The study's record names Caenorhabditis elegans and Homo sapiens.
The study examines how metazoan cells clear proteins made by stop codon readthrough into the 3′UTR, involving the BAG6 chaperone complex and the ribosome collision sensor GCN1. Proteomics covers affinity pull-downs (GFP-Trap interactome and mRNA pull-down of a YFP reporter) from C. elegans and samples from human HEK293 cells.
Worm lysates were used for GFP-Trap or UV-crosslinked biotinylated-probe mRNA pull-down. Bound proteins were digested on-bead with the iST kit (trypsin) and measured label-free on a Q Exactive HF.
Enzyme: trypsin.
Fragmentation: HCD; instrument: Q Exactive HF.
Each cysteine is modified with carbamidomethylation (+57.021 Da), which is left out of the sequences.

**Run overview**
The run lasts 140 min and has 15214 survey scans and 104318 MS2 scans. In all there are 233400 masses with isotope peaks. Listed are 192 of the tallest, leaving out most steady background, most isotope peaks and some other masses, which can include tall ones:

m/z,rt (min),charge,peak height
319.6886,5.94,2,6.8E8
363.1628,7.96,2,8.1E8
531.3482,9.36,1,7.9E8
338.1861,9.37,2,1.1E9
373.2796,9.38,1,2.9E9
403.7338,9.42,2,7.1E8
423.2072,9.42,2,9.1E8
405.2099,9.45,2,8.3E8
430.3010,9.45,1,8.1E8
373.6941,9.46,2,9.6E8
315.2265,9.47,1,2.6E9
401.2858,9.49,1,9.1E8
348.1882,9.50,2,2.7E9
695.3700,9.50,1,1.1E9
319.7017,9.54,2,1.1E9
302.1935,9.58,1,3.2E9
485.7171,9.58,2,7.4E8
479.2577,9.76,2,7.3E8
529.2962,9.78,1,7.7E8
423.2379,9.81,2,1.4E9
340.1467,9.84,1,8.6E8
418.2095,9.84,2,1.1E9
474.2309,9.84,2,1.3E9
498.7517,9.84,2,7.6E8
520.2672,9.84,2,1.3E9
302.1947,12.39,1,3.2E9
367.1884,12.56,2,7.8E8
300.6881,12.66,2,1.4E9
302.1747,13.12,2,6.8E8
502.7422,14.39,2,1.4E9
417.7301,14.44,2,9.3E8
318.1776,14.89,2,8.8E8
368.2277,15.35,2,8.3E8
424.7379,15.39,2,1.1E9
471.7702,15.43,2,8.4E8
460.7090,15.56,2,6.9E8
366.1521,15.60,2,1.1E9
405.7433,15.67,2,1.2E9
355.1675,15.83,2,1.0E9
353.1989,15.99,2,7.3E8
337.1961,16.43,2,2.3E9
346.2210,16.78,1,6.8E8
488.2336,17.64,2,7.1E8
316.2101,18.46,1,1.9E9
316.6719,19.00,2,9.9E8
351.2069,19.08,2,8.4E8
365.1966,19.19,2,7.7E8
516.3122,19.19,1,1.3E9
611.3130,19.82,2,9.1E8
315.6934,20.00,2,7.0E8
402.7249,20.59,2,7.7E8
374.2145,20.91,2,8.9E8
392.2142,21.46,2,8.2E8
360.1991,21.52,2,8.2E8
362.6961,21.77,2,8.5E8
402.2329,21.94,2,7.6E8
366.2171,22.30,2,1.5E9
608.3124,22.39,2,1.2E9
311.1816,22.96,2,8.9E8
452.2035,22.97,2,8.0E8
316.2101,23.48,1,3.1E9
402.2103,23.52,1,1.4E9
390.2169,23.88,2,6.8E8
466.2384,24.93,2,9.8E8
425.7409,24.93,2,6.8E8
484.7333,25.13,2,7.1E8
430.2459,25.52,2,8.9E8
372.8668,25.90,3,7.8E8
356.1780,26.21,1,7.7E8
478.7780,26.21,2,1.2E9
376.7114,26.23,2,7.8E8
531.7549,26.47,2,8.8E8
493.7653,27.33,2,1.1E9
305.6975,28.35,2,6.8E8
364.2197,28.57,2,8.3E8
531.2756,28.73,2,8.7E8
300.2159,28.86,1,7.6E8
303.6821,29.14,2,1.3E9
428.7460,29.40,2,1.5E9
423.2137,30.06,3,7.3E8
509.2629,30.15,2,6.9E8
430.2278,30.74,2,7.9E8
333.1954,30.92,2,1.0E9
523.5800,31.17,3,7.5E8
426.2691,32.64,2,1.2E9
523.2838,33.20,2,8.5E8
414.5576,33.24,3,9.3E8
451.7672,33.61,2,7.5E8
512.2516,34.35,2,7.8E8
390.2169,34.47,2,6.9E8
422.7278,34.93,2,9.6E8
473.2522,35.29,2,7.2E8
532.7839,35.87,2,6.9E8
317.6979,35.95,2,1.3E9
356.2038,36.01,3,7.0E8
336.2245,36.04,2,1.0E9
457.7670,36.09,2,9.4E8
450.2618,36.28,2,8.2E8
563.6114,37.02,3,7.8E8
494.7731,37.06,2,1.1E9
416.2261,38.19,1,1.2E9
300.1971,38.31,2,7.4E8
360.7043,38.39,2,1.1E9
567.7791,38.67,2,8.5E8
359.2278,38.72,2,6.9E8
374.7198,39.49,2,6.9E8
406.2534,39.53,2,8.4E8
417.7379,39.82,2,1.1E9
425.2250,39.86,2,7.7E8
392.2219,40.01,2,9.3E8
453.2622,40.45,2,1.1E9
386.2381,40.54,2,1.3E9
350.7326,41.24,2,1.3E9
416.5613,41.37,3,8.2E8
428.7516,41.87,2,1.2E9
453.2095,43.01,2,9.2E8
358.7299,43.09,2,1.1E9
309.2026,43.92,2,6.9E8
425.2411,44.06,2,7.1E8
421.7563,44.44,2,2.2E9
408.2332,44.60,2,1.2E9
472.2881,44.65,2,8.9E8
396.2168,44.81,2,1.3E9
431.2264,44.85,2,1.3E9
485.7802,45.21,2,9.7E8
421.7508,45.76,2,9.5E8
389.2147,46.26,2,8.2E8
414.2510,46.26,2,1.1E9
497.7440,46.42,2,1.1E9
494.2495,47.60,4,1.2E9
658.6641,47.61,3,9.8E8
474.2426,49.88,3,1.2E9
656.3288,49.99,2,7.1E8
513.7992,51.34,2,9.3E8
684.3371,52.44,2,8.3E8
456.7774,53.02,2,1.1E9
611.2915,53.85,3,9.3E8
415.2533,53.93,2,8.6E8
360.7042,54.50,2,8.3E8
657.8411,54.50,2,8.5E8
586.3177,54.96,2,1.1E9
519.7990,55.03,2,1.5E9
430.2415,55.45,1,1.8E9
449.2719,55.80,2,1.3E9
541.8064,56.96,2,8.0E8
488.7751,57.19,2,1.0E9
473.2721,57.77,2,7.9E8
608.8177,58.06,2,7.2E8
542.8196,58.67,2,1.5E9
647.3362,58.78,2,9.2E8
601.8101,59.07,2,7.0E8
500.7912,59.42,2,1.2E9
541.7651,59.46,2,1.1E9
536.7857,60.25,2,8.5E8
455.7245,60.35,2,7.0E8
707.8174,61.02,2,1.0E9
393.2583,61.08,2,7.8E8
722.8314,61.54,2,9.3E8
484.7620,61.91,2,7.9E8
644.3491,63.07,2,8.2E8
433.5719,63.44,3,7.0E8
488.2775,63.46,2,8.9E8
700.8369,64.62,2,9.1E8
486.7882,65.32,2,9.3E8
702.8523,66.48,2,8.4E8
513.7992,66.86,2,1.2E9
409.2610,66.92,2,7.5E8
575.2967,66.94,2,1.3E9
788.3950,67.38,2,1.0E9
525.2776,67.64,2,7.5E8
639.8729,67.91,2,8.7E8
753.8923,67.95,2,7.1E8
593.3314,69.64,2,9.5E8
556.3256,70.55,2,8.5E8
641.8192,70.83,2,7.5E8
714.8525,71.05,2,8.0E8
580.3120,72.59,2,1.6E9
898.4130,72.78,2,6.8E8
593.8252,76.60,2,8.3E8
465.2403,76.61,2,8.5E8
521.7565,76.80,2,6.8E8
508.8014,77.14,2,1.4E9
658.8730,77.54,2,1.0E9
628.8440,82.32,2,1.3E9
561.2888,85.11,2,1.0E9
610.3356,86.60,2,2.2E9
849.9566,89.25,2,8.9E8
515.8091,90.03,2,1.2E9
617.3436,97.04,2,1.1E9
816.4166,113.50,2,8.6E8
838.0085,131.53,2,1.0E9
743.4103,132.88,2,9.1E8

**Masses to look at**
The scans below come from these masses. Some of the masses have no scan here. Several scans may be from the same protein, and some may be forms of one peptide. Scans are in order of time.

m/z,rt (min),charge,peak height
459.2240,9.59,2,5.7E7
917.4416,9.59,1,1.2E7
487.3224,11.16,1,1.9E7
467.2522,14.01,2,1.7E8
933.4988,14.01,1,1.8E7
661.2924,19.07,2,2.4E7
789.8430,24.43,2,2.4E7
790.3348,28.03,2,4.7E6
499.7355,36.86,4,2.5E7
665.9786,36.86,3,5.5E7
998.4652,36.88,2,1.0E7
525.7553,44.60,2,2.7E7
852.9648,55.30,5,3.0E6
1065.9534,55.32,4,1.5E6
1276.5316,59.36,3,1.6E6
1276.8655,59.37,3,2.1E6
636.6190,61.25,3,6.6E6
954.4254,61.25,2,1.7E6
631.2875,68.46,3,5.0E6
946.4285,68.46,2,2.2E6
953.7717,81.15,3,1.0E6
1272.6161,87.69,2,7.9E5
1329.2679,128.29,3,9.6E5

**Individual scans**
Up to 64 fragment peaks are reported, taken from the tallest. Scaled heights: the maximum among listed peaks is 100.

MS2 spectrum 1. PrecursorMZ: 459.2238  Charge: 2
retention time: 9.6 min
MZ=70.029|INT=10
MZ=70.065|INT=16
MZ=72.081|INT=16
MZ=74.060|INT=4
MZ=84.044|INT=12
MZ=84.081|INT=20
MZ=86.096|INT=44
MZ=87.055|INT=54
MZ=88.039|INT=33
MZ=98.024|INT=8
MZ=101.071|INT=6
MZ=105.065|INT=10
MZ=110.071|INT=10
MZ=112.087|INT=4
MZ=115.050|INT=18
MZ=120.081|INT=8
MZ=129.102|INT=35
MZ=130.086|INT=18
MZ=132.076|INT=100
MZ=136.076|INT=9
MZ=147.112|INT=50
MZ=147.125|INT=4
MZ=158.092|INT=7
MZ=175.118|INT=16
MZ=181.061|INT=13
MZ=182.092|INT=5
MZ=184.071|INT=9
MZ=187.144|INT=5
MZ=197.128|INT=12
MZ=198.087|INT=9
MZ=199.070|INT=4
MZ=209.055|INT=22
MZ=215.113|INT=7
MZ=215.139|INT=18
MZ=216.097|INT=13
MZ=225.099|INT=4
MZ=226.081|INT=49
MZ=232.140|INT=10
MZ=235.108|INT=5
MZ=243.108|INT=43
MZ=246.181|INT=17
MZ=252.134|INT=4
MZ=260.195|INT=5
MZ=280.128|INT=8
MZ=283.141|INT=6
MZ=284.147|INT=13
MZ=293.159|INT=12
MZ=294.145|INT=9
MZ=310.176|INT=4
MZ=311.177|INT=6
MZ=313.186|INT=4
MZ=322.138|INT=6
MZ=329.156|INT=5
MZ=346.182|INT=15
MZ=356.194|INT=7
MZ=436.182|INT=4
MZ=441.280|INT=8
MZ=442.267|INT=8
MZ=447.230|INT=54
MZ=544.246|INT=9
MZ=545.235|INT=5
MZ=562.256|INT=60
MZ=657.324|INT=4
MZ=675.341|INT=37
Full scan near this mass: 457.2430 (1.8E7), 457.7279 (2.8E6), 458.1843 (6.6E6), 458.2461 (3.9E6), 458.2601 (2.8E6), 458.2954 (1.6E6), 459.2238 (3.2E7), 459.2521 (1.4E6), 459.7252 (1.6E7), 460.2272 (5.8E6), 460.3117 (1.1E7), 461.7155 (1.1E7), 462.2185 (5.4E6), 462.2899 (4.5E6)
Identified fragments:
175.12 → y(1)
232.14 → y(2)
346.18 → y(3)
447.23 → y(4)
562.26 → y(5)
675.34 → y(6)
243.11 → b(2)
356.19 → b(3)
158.09 → y(1)-NH3
329.16 → y(3)-NH3
544.25 → y(5)-H2O
545.24 → y(5)-NH3
657.32 → y(6)-H2O
225.10 → b(2)-H2O
226.08 → b(2)-NH3
87.06 → a(1)
215.11 → a(2)
198.09 → TN-H2O internal
216.10 → TN internal
74.06 → imm T
84.04 → imm Q-NH3
86.10 → imm L/I
88.04 → imm D
101.07 → imm Q
112.09 → imm R-NH3
Matches:
1. NQLDTNGR | 0.99
From: Pericentriolar material 1 protein (PCM1, Q15154, Homo sapiens)

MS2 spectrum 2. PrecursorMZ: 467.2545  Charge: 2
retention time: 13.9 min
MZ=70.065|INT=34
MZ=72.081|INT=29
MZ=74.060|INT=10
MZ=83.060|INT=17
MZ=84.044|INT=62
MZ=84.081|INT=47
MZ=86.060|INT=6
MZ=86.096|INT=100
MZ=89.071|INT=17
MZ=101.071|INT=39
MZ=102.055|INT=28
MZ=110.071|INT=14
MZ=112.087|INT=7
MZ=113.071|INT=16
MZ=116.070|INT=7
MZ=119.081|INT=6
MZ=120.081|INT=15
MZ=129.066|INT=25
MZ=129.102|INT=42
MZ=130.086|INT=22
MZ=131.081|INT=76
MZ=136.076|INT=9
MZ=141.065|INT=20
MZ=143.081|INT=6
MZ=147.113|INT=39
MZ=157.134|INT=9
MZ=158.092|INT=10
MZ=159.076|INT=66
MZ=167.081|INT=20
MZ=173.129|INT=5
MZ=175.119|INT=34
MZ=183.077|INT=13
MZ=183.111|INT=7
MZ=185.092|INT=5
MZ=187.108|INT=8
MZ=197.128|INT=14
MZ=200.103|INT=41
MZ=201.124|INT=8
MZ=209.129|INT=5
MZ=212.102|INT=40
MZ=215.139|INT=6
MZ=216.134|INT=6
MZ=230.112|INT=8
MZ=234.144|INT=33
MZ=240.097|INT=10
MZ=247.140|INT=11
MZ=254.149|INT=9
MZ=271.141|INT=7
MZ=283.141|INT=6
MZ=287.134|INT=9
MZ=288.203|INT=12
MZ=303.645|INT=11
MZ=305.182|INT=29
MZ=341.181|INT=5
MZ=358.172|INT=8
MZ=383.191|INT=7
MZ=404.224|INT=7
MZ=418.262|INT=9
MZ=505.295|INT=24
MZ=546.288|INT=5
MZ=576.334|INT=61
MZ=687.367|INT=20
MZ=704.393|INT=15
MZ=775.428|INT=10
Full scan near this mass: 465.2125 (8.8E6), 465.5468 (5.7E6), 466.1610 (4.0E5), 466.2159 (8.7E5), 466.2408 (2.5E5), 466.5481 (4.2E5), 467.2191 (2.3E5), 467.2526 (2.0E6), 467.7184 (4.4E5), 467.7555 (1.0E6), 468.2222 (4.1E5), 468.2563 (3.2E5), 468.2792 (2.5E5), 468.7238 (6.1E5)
Identified fragments:
147.11 → y(1)
234.14 → y(2)
305.18 → y(3)
418.26 → y(4)
505.30 → y(5)
576.33 → y(6)
704.39 → y(7)
775.43 → y(8)
159.08 → b(2)
230.11 → b(3)
358.17 → b(4)
129.10 → y(1)-H2O
130.09 → y(1)-NH3
216.13 → y(2)-H2O
687.37 → y(7)-NH3
141.07 → b(2)-H2O
212.10 → b(3)-H2O
131.08 → a(2)
173.13 → SL-CO internal
183.11 → SL-H2O internal
200.10 → AQ internal
201.12 → SL internal
271.14 → AQA internal
287.13 → SAQ internal
84.04 → imm Q-NH3
84.08 → imm K-NH3
86.10 → imm L/I
101.07 → imm Q
Matches:
1. ASAQASLASK | 0.99
From: Pericentriolar material 1 protein (PCM1, Q15154, Homo sapiens)

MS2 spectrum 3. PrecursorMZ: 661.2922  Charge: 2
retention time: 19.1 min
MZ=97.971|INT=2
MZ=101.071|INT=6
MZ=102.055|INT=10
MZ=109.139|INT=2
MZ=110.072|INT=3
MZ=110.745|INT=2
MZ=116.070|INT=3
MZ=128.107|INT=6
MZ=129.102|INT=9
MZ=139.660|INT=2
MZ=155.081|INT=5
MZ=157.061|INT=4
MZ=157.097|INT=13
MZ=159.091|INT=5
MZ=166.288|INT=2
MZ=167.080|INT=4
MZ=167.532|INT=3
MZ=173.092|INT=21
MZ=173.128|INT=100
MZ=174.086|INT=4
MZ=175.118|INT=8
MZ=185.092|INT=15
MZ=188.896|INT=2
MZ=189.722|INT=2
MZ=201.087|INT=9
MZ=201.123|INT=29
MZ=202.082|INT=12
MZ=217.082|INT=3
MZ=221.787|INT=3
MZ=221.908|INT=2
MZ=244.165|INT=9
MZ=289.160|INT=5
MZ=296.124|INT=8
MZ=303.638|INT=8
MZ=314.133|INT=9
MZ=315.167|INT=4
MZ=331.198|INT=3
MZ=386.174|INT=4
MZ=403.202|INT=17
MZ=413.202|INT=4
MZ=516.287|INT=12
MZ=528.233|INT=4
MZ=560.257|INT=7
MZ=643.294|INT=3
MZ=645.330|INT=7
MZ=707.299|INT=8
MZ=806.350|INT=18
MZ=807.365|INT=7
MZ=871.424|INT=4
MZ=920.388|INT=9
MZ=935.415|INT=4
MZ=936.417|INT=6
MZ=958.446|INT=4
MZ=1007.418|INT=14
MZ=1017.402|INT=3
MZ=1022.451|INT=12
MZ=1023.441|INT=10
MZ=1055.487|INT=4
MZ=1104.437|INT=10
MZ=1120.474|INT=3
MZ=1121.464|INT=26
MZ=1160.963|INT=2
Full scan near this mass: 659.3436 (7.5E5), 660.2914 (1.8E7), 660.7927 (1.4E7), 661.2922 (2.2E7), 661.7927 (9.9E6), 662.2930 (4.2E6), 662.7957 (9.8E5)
Identified fragments:
175.12 → y(1)
289.16 → y(2)
403.20 → y(3)
516.29 → y(4)
645.33 → y(5)
920.39 → y(7)
1007.42 → y(8)
1121.46 → y(9)
201.12 → b(2)
315.17 → b(3)
386.17 → y(3)-NH3
1104.44 → y(9)-NH3
173.13 → a(2)
174.09 → NS-CO internal
202.08 → NS internal
102.06 → imm E
Matches:
1. TVNSN[Deamidated]CEINNR | 0.95
From: Pericentriolar material 1 protein (PCM1, Q15154, Homo sapiens)

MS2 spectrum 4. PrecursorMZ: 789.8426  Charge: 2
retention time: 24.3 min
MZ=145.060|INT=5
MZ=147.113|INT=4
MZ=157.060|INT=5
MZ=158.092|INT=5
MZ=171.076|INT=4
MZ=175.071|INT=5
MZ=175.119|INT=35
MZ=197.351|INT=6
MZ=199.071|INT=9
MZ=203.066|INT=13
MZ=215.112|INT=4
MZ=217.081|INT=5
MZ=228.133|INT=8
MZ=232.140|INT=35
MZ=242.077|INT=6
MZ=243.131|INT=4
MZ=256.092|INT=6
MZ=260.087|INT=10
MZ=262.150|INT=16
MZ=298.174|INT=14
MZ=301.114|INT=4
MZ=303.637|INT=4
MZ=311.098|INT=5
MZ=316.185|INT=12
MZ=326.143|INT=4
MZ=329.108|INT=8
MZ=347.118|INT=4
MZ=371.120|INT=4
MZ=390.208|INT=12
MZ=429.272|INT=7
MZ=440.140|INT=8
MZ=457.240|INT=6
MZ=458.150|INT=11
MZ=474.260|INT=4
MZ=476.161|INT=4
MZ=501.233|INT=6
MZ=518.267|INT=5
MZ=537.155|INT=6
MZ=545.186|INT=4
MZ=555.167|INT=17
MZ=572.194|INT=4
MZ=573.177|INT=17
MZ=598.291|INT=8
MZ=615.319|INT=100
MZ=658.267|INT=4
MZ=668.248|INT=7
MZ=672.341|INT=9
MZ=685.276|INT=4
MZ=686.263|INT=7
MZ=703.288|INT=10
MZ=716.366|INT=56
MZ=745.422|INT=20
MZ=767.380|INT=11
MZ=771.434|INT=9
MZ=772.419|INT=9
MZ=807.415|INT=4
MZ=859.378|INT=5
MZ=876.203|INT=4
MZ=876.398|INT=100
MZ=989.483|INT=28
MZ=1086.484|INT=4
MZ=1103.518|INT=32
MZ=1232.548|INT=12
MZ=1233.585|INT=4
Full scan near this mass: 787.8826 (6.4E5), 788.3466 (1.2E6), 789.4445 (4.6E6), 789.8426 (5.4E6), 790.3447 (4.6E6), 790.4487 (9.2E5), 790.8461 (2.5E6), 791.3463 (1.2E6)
Identified fragments:
175.12 → y(1)
262.15 → y(2)
390.21 → y(3)
518.27 → y(4)
615.32 → y(5)
716.37 → y(6)
876.40 → y(7)
989.48 → y(8)
1103.52 → y(9)
203.07 → b(2)
260.09 → b(3)
347.12 → b(4)
476.16 → b(5)
703.29 → b(7)
158.09 → y(1)-NH3
598.29 → y(5)-NH3
859.38 → y(7)-NH3
242.08 → b(3)-H2O
329.11 → b(4)-H2O
458.15 → b(5)-H2O
572.19 → b(6)-H2O
573.18 → b(6)-NH3
685.28 → b(7)-H2O
686.26 → b(7)-NH3
175.07 → a(2)
145.06 → GS internal
199.07 → SE-H2O internal
217.08 → SE internal
228.13 → NL internal
Matches:
1. SDGSENLCTPQQSR | 0.99
From: Pericentriolar material 1 protein (PCM1, Q15154, Homo sapiens)

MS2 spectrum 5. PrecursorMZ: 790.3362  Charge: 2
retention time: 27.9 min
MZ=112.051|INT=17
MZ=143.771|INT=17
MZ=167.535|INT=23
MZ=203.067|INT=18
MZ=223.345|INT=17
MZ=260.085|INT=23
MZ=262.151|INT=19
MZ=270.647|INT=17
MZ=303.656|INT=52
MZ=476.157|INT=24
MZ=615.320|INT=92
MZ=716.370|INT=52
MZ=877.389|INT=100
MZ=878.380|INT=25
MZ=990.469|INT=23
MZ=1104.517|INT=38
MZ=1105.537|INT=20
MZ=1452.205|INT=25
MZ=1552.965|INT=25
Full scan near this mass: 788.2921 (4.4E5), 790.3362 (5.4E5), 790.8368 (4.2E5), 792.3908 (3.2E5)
Identified fragments:
262.15 → y(2)
615.32 → y(5)
716.37 → y(6)
1104.52 → y(9)
203.07 → b(2)
260.09 → b(3)
476.16 → b(5)
Matches:
1. SDGSEN[Deamidated]LCTPQQSR | 0.15
2. SDGSENLCTPQQ[Deamidated]SR | 0.15
3. SDGSENLCTPQ[Deamidated]QSR | 0.10
From: Pericentriolar material 1 protein (PCM1, Q15154, Homo sapiens), if the peptide is right

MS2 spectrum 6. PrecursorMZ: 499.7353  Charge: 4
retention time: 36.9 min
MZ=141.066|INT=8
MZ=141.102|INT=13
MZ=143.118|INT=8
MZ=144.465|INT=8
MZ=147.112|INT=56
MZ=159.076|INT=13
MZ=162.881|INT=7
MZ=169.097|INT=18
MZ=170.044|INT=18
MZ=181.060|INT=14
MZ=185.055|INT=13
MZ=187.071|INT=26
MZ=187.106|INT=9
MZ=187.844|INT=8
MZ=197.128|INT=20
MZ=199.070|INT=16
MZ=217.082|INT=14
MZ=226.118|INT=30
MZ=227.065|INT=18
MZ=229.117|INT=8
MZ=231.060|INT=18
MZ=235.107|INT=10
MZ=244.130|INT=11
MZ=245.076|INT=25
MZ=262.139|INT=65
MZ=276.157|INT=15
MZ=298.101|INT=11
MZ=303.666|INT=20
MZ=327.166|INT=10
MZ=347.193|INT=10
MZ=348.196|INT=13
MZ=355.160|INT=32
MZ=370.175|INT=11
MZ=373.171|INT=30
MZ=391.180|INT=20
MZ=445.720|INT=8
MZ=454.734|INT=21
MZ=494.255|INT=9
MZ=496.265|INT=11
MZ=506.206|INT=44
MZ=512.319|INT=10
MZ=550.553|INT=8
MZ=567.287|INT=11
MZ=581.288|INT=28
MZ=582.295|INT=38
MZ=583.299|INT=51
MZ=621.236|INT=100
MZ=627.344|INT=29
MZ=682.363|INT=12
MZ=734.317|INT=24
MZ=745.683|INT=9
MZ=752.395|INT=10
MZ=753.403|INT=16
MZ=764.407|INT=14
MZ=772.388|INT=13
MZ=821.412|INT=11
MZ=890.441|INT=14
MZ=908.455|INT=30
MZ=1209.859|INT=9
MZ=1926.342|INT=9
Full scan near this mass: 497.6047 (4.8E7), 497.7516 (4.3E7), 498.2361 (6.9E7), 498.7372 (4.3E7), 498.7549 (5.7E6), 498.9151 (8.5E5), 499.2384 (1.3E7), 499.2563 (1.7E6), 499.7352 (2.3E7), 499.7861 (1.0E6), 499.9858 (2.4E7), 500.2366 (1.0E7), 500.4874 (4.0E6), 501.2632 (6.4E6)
Identified fragments:
147.11 → y(1)
262.14 → y(2)
391.18 → y(3)
506.21 → y(4)
621.24 → y(5)
734.32 → y(6)
512.32 → b(4)
627.34 → b(5)
764.41 → b(6)
821.41 → b(7)
908.46 → b(8)
454.73 → b(8)²⁺
567.29 → b(11)²⁺
244.13 → y(2)-H2O
373.17 → y(3)-H2O
890.44 → b(8)-H2O
445.72 → b(8)-H2O²⁺
494.26 → b(9)-H2O²⁺
141.10 → PA-CO internal
159.08 → GE-CO internal
169.10 → PA internal
187.07 → GE internal
217.08 → ED-CO internal
226.12 → PAG internal
227.07 → ED-H2O internal
229.12 → ID internal
231.06 → DD internal
245.08 → ED internal
355.16 → PAGE internal
Matches:
1. RILEDHGSPAGEIDDEDK | 0.99
From: Pericentriolar material 1 protein (PCM1, Q15154, Homo sapiens)

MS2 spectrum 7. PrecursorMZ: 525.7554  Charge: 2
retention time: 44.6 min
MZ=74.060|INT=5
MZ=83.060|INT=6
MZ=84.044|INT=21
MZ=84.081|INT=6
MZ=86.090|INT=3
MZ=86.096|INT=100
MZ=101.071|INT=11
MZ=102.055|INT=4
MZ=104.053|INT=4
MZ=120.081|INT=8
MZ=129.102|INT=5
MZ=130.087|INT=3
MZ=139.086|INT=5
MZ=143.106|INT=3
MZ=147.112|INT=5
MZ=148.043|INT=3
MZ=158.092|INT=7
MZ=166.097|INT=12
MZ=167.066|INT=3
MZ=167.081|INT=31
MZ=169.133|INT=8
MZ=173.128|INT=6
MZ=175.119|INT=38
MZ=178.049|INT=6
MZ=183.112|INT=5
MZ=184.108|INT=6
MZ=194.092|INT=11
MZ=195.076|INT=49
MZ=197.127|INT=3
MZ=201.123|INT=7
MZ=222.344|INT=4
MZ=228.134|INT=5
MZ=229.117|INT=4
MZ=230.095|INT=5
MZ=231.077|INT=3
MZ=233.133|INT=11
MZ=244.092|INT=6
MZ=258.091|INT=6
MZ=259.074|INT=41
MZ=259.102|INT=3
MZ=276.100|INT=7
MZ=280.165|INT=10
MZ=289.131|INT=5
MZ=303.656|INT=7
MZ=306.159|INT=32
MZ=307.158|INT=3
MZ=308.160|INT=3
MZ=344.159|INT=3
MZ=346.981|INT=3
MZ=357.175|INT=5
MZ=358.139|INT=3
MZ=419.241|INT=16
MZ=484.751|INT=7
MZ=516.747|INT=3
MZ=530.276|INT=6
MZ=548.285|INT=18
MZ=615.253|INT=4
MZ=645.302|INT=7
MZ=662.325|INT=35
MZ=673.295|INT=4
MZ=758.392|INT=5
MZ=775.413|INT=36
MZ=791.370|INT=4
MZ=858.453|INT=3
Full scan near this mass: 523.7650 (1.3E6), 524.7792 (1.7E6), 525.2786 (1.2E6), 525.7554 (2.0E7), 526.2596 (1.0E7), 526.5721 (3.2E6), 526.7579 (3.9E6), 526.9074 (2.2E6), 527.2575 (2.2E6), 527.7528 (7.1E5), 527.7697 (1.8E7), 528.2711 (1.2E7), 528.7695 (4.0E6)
Identified fragments:
175.12 → y(1)
306.16 → y(2)
419.24 → y(3)
548.29 → y(4)
662.33 → y(5)
775.41 → y(6)
276.10 → b(2)
158.09 → y(1)-NH3
289.13 → y(2)-NH3
530.28 → y(4)-H2O
645.30 → y(5)-NH3
758.39 → y(6)-NH3
858.45 → y(7)-CH4SO
258.09 → b(2)-H2O
259.07 → b(2)-NH3
101.07 → a(1)
516.75 → precursor-H2O²⁺
228.13 → LN internal
244.09 → NE internal
357.18 → LNE internal
84.04 → imm E-H2O
86.10 → imm L/I
102.06 → imm E
104.05 → imm M
Matches:
1. QM[Oxidation]LNELMR | 0.99
From: Pericentriolar material 1 protein (PCM1, Q15154, Homo sapiens)

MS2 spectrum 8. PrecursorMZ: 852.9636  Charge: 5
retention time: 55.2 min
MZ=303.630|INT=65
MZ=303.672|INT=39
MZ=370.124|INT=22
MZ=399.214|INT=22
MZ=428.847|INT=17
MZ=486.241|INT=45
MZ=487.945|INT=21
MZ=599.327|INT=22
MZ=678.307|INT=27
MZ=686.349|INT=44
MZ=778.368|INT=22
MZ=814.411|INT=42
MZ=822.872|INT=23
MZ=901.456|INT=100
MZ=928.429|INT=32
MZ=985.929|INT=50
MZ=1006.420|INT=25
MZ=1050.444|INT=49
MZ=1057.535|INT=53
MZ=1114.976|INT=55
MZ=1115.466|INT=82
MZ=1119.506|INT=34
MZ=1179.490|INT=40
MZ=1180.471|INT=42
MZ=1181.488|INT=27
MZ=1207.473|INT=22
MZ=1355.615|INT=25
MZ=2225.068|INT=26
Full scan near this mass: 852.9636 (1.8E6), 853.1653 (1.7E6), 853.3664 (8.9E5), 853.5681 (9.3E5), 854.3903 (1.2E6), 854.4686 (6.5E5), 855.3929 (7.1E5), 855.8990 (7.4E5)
Identified fragments:
399.21 → y(3)
486.24 → y(4)
599.33 → y(5)
686.35 → y(6)
814.41 → y(8)
901.46 → y(9)
1057.54 → y(11)
822.87 → y(16)²⁺
1006.42 → b(8)
1119.51 → b(9)
1355.62 → b(11)
928.43 → b(16)²⁺
985.93 → b(17)²⁺
1050.44 → b(18)²⁺
1114.98 → b(19)²⁺
1179.49 → b(20)²⁺
Matches:
1. YNREGEQEIHVAQGEDDEEEEEEAEEEGVSGASLSSHR at M+1 | 0.90
From: Pericentriolar material 1 protein (PCM1, Q15154, Homo sapiens)

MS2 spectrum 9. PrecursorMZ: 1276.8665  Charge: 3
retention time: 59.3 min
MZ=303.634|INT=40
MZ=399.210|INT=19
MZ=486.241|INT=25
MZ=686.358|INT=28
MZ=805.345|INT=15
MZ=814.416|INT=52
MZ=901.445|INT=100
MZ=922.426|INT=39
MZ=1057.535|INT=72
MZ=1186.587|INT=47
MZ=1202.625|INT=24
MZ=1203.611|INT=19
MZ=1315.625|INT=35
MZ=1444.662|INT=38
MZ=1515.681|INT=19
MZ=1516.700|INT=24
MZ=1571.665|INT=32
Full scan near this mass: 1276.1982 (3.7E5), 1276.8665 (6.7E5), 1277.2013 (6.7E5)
Identified fragments:
399.21 → y(3)
486.24 → y(4)
686.36 → y(6)
814.42 → y(8)
901.45 → y(9)
1057.54 → y(11)
1186.59 → y(12)
1315.63 → y(13)
1444.66 → y(14)
922.43 → b(8)
805.35 → b(7)-H2O
Matches:
1. EGEQEIHVAQGEDDEEEEEEAEEEGVSGASLSSHR at M+2 | 0.85
From: Pericentriolar material 1 protein (PCM1, Q15154, Homo sapiens)

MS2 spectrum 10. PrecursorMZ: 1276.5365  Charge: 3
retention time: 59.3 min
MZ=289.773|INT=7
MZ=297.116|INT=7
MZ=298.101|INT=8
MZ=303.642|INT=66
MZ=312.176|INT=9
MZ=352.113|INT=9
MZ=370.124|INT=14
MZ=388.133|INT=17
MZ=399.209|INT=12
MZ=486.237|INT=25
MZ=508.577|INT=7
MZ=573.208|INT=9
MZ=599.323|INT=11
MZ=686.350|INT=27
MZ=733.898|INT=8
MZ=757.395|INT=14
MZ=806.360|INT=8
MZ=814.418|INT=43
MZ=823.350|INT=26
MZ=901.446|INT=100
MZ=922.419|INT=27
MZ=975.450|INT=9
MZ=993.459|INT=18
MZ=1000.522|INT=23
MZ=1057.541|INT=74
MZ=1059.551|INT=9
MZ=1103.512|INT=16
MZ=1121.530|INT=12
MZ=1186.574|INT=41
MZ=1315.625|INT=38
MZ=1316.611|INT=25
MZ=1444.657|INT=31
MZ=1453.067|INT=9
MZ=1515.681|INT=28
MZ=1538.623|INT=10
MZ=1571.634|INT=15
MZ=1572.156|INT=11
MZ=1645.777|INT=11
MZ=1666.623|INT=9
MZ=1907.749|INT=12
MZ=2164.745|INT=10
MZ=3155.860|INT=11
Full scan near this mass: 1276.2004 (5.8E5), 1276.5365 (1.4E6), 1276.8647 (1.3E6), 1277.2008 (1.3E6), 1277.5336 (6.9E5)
Identified fragments:
312.18 → y(2)
399.21 → y(3)
486.24 → y(4)
599.32 → y(5)
686.35 → y(6)
757.40 → y(7)
814.42 → y(8)
901.45 → y(9)
1000.52 → y(10)
1057.54 → y(11)
1186.57 → y(12)
1315.63 → y(13)
1444.66 → y(14)
1515.68 → y(15)
1453.07 → y(27)²⁺
573.21 → b(5)
823.35 → b(7)
922.42 → b(8)
993.46 → b(9)
1121.53 → b(10)
298.10 → b(3)-H2O
975.45 → b(9)-H2O
1103.51 → b(10)-H2O
1907.75 → b(17)-NH3
370.12 → EEE-H2O internal
388.13 → EEE internal
Matches:
1. EGEQEIHVAQGEDDEEEEEEAEEEGVSGASLSSHR at M+1 | 0.98
From: Pericentriolar material 1 protein (PCM1, Q15154, Homo sapiens)

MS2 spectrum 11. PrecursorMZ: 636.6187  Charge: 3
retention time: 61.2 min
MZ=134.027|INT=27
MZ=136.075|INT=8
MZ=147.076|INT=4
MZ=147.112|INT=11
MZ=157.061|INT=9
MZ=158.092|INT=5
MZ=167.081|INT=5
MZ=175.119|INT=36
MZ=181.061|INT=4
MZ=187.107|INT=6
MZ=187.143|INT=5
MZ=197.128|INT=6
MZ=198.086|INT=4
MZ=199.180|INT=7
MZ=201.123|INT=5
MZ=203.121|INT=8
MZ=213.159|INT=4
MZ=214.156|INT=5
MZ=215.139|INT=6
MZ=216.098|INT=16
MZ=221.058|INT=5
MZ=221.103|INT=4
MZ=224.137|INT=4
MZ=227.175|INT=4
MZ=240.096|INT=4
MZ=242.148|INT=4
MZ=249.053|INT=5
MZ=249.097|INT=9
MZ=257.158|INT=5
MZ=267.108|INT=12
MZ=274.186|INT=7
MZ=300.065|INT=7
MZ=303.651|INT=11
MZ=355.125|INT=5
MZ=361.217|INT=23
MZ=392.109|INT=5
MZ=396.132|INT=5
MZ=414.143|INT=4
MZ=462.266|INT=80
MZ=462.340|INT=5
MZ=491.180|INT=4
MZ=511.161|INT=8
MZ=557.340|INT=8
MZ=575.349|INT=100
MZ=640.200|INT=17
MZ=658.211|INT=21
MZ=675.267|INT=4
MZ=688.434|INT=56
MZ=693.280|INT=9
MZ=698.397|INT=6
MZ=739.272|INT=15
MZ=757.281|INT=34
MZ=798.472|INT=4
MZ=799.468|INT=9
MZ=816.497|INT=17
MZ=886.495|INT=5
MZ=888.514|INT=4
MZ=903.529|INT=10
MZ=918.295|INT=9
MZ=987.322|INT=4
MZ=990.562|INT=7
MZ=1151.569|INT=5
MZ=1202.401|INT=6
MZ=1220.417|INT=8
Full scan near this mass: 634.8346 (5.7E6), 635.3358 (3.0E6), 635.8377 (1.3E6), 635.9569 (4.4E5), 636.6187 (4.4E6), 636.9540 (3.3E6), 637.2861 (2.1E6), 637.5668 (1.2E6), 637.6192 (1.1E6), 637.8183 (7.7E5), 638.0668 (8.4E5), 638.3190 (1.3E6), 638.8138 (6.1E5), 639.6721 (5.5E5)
Identified fragments: -
Matches: no confident match

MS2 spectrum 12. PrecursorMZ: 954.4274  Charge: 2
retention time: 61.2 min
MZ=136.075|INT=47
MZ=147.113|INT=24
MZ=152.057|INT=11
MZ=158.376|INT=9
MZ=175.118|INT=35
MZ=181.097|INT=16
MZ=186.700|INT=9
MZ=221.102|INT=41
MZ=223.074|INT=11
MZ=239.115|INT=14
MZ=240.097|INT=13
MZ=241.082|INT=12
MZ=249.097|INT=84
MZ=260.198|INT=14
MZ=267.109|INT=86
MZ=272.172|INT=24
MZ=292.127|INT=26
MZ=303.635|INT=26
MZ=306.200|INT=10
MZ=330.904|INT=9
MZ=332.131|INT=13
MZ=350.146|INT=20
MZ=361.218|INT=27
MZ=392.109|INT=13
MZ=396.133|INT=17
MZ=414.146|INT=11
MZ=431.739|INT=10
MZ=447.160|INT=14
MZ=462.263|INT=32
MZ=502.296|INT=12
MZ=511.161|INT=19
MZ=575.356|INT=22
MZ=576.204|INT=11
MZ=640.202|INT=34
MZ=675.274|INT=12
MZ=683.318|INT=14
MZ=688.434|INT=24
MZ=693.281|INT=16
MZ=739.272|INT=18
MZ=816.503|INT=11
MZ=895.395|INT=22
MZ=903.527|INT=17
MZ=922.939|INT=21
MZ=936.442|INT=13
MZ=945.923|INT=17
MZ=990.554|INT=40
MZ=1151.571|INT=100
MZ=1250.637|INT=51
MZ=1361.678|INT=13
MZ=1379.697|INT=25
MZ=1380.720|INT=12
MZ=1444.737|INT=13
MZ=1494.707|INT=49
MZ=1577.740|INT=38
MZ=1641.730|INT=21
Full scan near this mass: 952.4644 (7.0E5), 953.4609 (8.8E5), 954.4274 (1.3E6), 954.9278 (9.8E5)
Identified fragments:
175.12 → y(1)
361.22 → y(3)
462.26 → y(4)
575.36 → y(5)
688.43 → y(6)
1151.57 → y(10)
1250.64 → y(11)
1379.70 → y(12)
1494.71 → y(13)
1641.73 → y(14)
267.11 → b(2)
414.15 → b(3)
1361.68 → y(12)-H2O
1577.74 → y(14)-CH4SO
249.10 → b(2)-H2O
350.15 → b(3)-CH4SO
396.13 → b(3)-H2O
511.16 → b(4)-H2O
640.20 → b(5)-H2O
693.28 → b(6)-CH4SO
739.27 → b(6)-H2O
239.12 → a(2)
945.92 → precursor-NH3²⁺
392.11 → M[Oxidation]DE internal
Matches:
1. EHM[Oxidation]DEVCSSQ[Deamidated]LLTSVR | 0.40
From: Pericentriolar material 1 protein (PCM1, Q15154, Homo sapiens), if the peptide is right

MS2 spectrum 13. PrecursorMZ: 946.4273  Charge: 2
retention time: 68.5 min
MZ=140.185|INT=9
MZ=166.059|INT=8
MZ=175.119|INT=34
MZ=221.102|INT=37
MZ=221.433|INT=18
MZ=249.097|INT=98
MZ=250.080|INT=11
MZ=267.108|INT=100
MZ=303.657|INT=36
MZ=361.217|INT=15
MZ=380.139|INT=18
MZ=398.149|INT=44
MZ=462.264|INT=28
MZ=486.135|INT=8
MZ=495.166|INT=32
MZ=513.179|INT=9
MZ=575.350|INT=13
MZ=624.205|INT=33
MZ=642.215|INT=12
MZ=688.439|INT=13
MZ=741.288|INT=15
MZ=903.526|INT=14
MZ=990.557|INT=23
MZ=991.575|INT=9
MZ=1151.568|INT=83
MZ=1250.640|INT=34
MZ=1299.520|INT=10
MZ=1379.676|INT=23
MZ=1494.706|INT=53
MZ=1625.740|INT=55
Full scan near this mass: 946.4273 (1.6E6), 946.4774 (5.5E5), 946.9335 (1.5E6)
Identified fragments:
175.12 → y(1)
361.22 → y(3)
462.26 → y(4)
575.35 → y(5)
688.44 → y(6)
1151.57 → y(10)
1250.64 → y(11)
1379.68 → y(12)
1494.71 → y(13)
1625.74 → y(14)
267.11 → b(2)
398.15 → b(3)
513.18 → b(4)
642.22 → b(5)
741.29 → b(6)
249.10 → b(2)-H2O
380.14 → b(3)-H2O
495.17 → b(4)-H2O
624.21 → b(5)-H2O
1299.52 → b(11)-H2O
Matches:
1. EHMDEVCSSQ[Deamidated]LLTSVR | 0.90
From: Pericentriolar material 1 protein (PCM1, Q15154, Homo sapiens)

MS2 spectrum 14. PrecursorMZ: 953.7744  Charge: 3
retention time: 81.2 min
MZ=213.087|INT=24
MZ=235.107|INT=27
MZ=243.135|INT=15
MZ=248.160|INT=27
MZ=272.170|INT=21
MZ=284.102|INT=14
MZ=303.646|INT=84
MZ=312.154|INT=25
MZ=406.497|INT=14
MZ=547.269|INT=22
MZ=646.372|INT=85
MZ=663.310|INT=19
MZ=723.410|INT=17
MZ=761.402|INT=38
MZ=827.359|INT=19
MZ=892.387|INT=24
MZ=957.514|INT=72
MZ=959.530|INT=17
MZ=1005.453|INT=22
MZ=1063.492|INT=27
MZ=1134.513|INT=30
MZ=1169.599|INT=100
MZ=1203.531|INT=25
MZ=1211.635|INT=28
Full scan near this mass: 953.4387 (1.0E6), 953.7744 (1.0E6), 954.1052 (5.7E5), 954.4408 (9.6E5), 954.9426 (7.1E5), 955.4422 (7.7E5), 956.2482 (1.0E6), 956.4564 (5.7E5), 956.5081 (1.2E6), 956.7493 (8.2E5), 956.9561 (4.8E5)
Identified fragments:
248.16 → y(2)
646.37 → y(6)
761.40 → y(7)
957.51 → y(9)
1169.60 → y(11)
547.27 → b(4)
892.39 → b(7)
1005.45 → b(8)
1134.51 → b(9)
1203.53 → b(10)-H2O
213.09 → PD internal
235.11 → SF internal
243.14 → LE internal
312.15 → DPV internal
Matches:
1. RQFDEESLESFSSM[Oxidation]PDPVDPTTVTK at M+1 | 0.90
From: Pericentriolar material 1 protein (PCM1, Q15154, Homo sapiens)

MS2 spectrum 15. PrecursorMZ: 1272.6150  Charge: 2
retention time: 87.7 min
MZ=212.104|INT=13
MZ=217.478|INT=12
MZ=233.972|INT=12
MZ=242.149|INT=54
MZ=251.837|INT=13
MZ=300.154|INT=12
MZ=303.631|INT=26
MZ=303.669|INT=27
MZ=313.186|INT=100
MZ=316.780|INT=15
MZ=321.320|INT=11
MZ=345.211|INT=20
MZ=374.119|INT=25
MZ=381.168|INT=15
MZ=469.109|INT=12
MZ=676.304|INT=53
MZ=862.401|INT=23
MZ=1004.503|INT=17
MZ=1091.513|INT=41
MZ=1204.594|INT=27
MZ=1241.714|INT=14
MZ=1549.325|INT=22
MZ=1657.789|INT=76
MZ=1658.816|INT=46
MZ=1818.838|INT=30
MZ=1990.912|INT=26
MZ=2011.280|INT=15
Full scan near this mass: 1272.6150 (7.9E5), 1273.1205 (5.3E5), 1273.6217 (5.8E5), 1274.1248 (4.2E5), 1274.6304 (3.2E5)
Identified fragments:
345.21 → y(3)
676.30 → y(6)
862.40 → y(8)
1091.51 → y(11)
1204.59 → y(12)
1658.82 → y(16)
1818.84 → y(17)
1990.91 → y(19)
242.15 → b(2)
313.19 → b(3)
Matches:
1. IQALQTACPDLQ[Deamidated]LSAASVGNCPTK | 0.85
From: Pericentriolar material 1 protein (PCM1, Q15154, Homo sapiens)

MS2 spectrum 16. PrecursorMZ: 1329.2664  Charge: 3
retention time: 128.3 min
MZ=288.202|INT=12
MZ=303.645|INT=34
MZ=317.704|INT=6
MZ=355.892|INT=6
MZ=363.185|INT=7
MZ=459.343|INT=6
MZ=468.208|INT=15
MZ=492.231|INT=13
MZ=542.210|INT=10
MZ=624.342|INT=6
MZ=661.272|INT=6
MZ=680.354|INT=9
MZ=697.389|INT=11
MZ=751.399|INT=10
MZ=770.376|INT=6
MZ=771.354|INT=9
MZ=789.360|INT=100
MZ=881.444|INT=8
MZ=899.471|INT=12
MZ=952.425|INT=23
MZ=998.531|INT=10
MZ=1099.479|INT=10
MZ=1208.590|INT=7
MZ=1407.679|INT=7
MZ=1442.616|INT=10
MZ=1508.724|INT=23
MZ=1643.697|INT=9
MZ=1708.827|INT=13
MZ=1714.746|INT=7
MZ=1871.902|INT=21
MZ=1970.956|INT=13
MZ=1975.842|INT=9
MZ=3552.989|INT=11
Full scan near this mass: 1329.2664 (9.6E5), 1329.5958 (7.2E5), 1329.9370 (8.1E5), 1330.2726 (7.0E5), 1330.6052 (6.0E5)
Identified fragments:
363.19 → y(3)
492.23 → y(4)
789.36 → y(7)
952.43 → y(8)
1099.48 → y(9)
1442.62 → y(12)
1643.70 → y(14)
1714.75 → y(15)
697.39 → b(6)
771.35 → y(7)-H2O
468.21 → b(4)-NH3
680.35 → b(6)-NH3
751.40 → b(7)-NH3
542.21 → PAEED internal
Matches:
1. QLQDLVAM[Oxidation]VQDDDAAQGVISASASNLDDFYPAEEDTK | 0.90
From: Pericentriolar material 1 protein (PCM1, Q15154, Homo sapiens)

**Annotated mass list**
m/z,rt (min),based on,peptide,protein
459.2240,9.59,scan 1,NQLDTNGR,PCM1
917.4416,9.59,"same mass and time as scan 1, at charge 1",NQLDTNGR,PCM1
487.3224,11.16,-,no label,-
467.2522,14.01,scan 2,ASAQASLASK,PCM1
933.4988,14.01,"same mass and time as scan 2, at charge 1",ASAQASLASK,PCM1
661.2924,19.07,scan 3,TVNSN[Deamidated]CEINNR,PCM1
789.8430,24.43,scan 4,SDGSENLCTPQQSR,PCM1
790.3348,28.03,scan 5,SDGSEN[Deamidated]LCTPQQSR (only a guess),"PCM1, if the peptide is right"
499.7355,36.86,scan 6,RILEDHGSPAGEIDDEDK,PCM1
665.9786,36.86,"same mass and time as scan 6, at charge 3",RILEDHGSPAGEIDDEDK,PCM1
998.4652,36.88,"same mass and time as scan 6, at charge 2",RILEDHGSPAGEIDDEDK,PCM1
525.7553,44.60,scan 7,QM[Oxidation]LNELMR,PCM1
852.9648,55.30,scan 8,YNREGEQEIHVAQGEDDEEEEEEAEEEGVSGASLSSHR at M+1,PCM1
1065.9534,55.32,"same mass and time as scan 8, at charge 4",YNREGEQEIHVAQGEDDEEEEEEAEEEGVSGASLSSHR at M+1,PCM1
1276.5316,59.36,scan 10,EGEQEIHVAQGEDDEEEEEEAEEEGVSGASLSSHR at M+1,PCM1
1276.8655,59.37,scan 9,EGEQEIHVAQGEDDEEEEEEAEEEGVSGASLSSHR at M+2,PCM1
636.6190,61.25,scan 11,no label,-
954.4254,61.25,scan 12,EHM[Oxidation]DEVCSSQ[Deamidated]LLTSVR (only a guess),"PCM1, if the peptide is right"
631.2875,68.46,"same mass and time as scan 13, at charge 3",EHMDEVCSSQ[Deamidated]LLTSVR,PCM1
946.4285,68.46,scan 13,EHMDEVCSSQ[Deamidated]LLTSVR,PCM1
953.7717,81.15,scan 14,RQFDEESLESFSSM[Oxidation]PDPVDPTTVTK at M+1,PCM1
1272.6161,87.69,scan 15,IQALQTACPDLQ[Deamidated]LSAASVGNCPTK,PCM1
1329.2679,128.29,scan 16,QLQDLVAM[Oxidation]VQDDDAAQGVISASASNLDDFYPAEEDTK,PCM1

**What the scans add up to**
- Scans 1, 2, 3, 4, 6, 7, 8, 9, 10, 13, 14, 15 and 16: 12 peptides of Pericentriolar material 1 protein (PCM1, Q15154, Homo sapiens). These scans cover residues 577-587, 605-642, 671-707, 763-786, 869-882, 1077-1084, 1242-1249, 1251-1275, 1282-1291, 1610-1625 and 1723-1740 of its 2024 residues. Scans 5 and 12 may belong here too.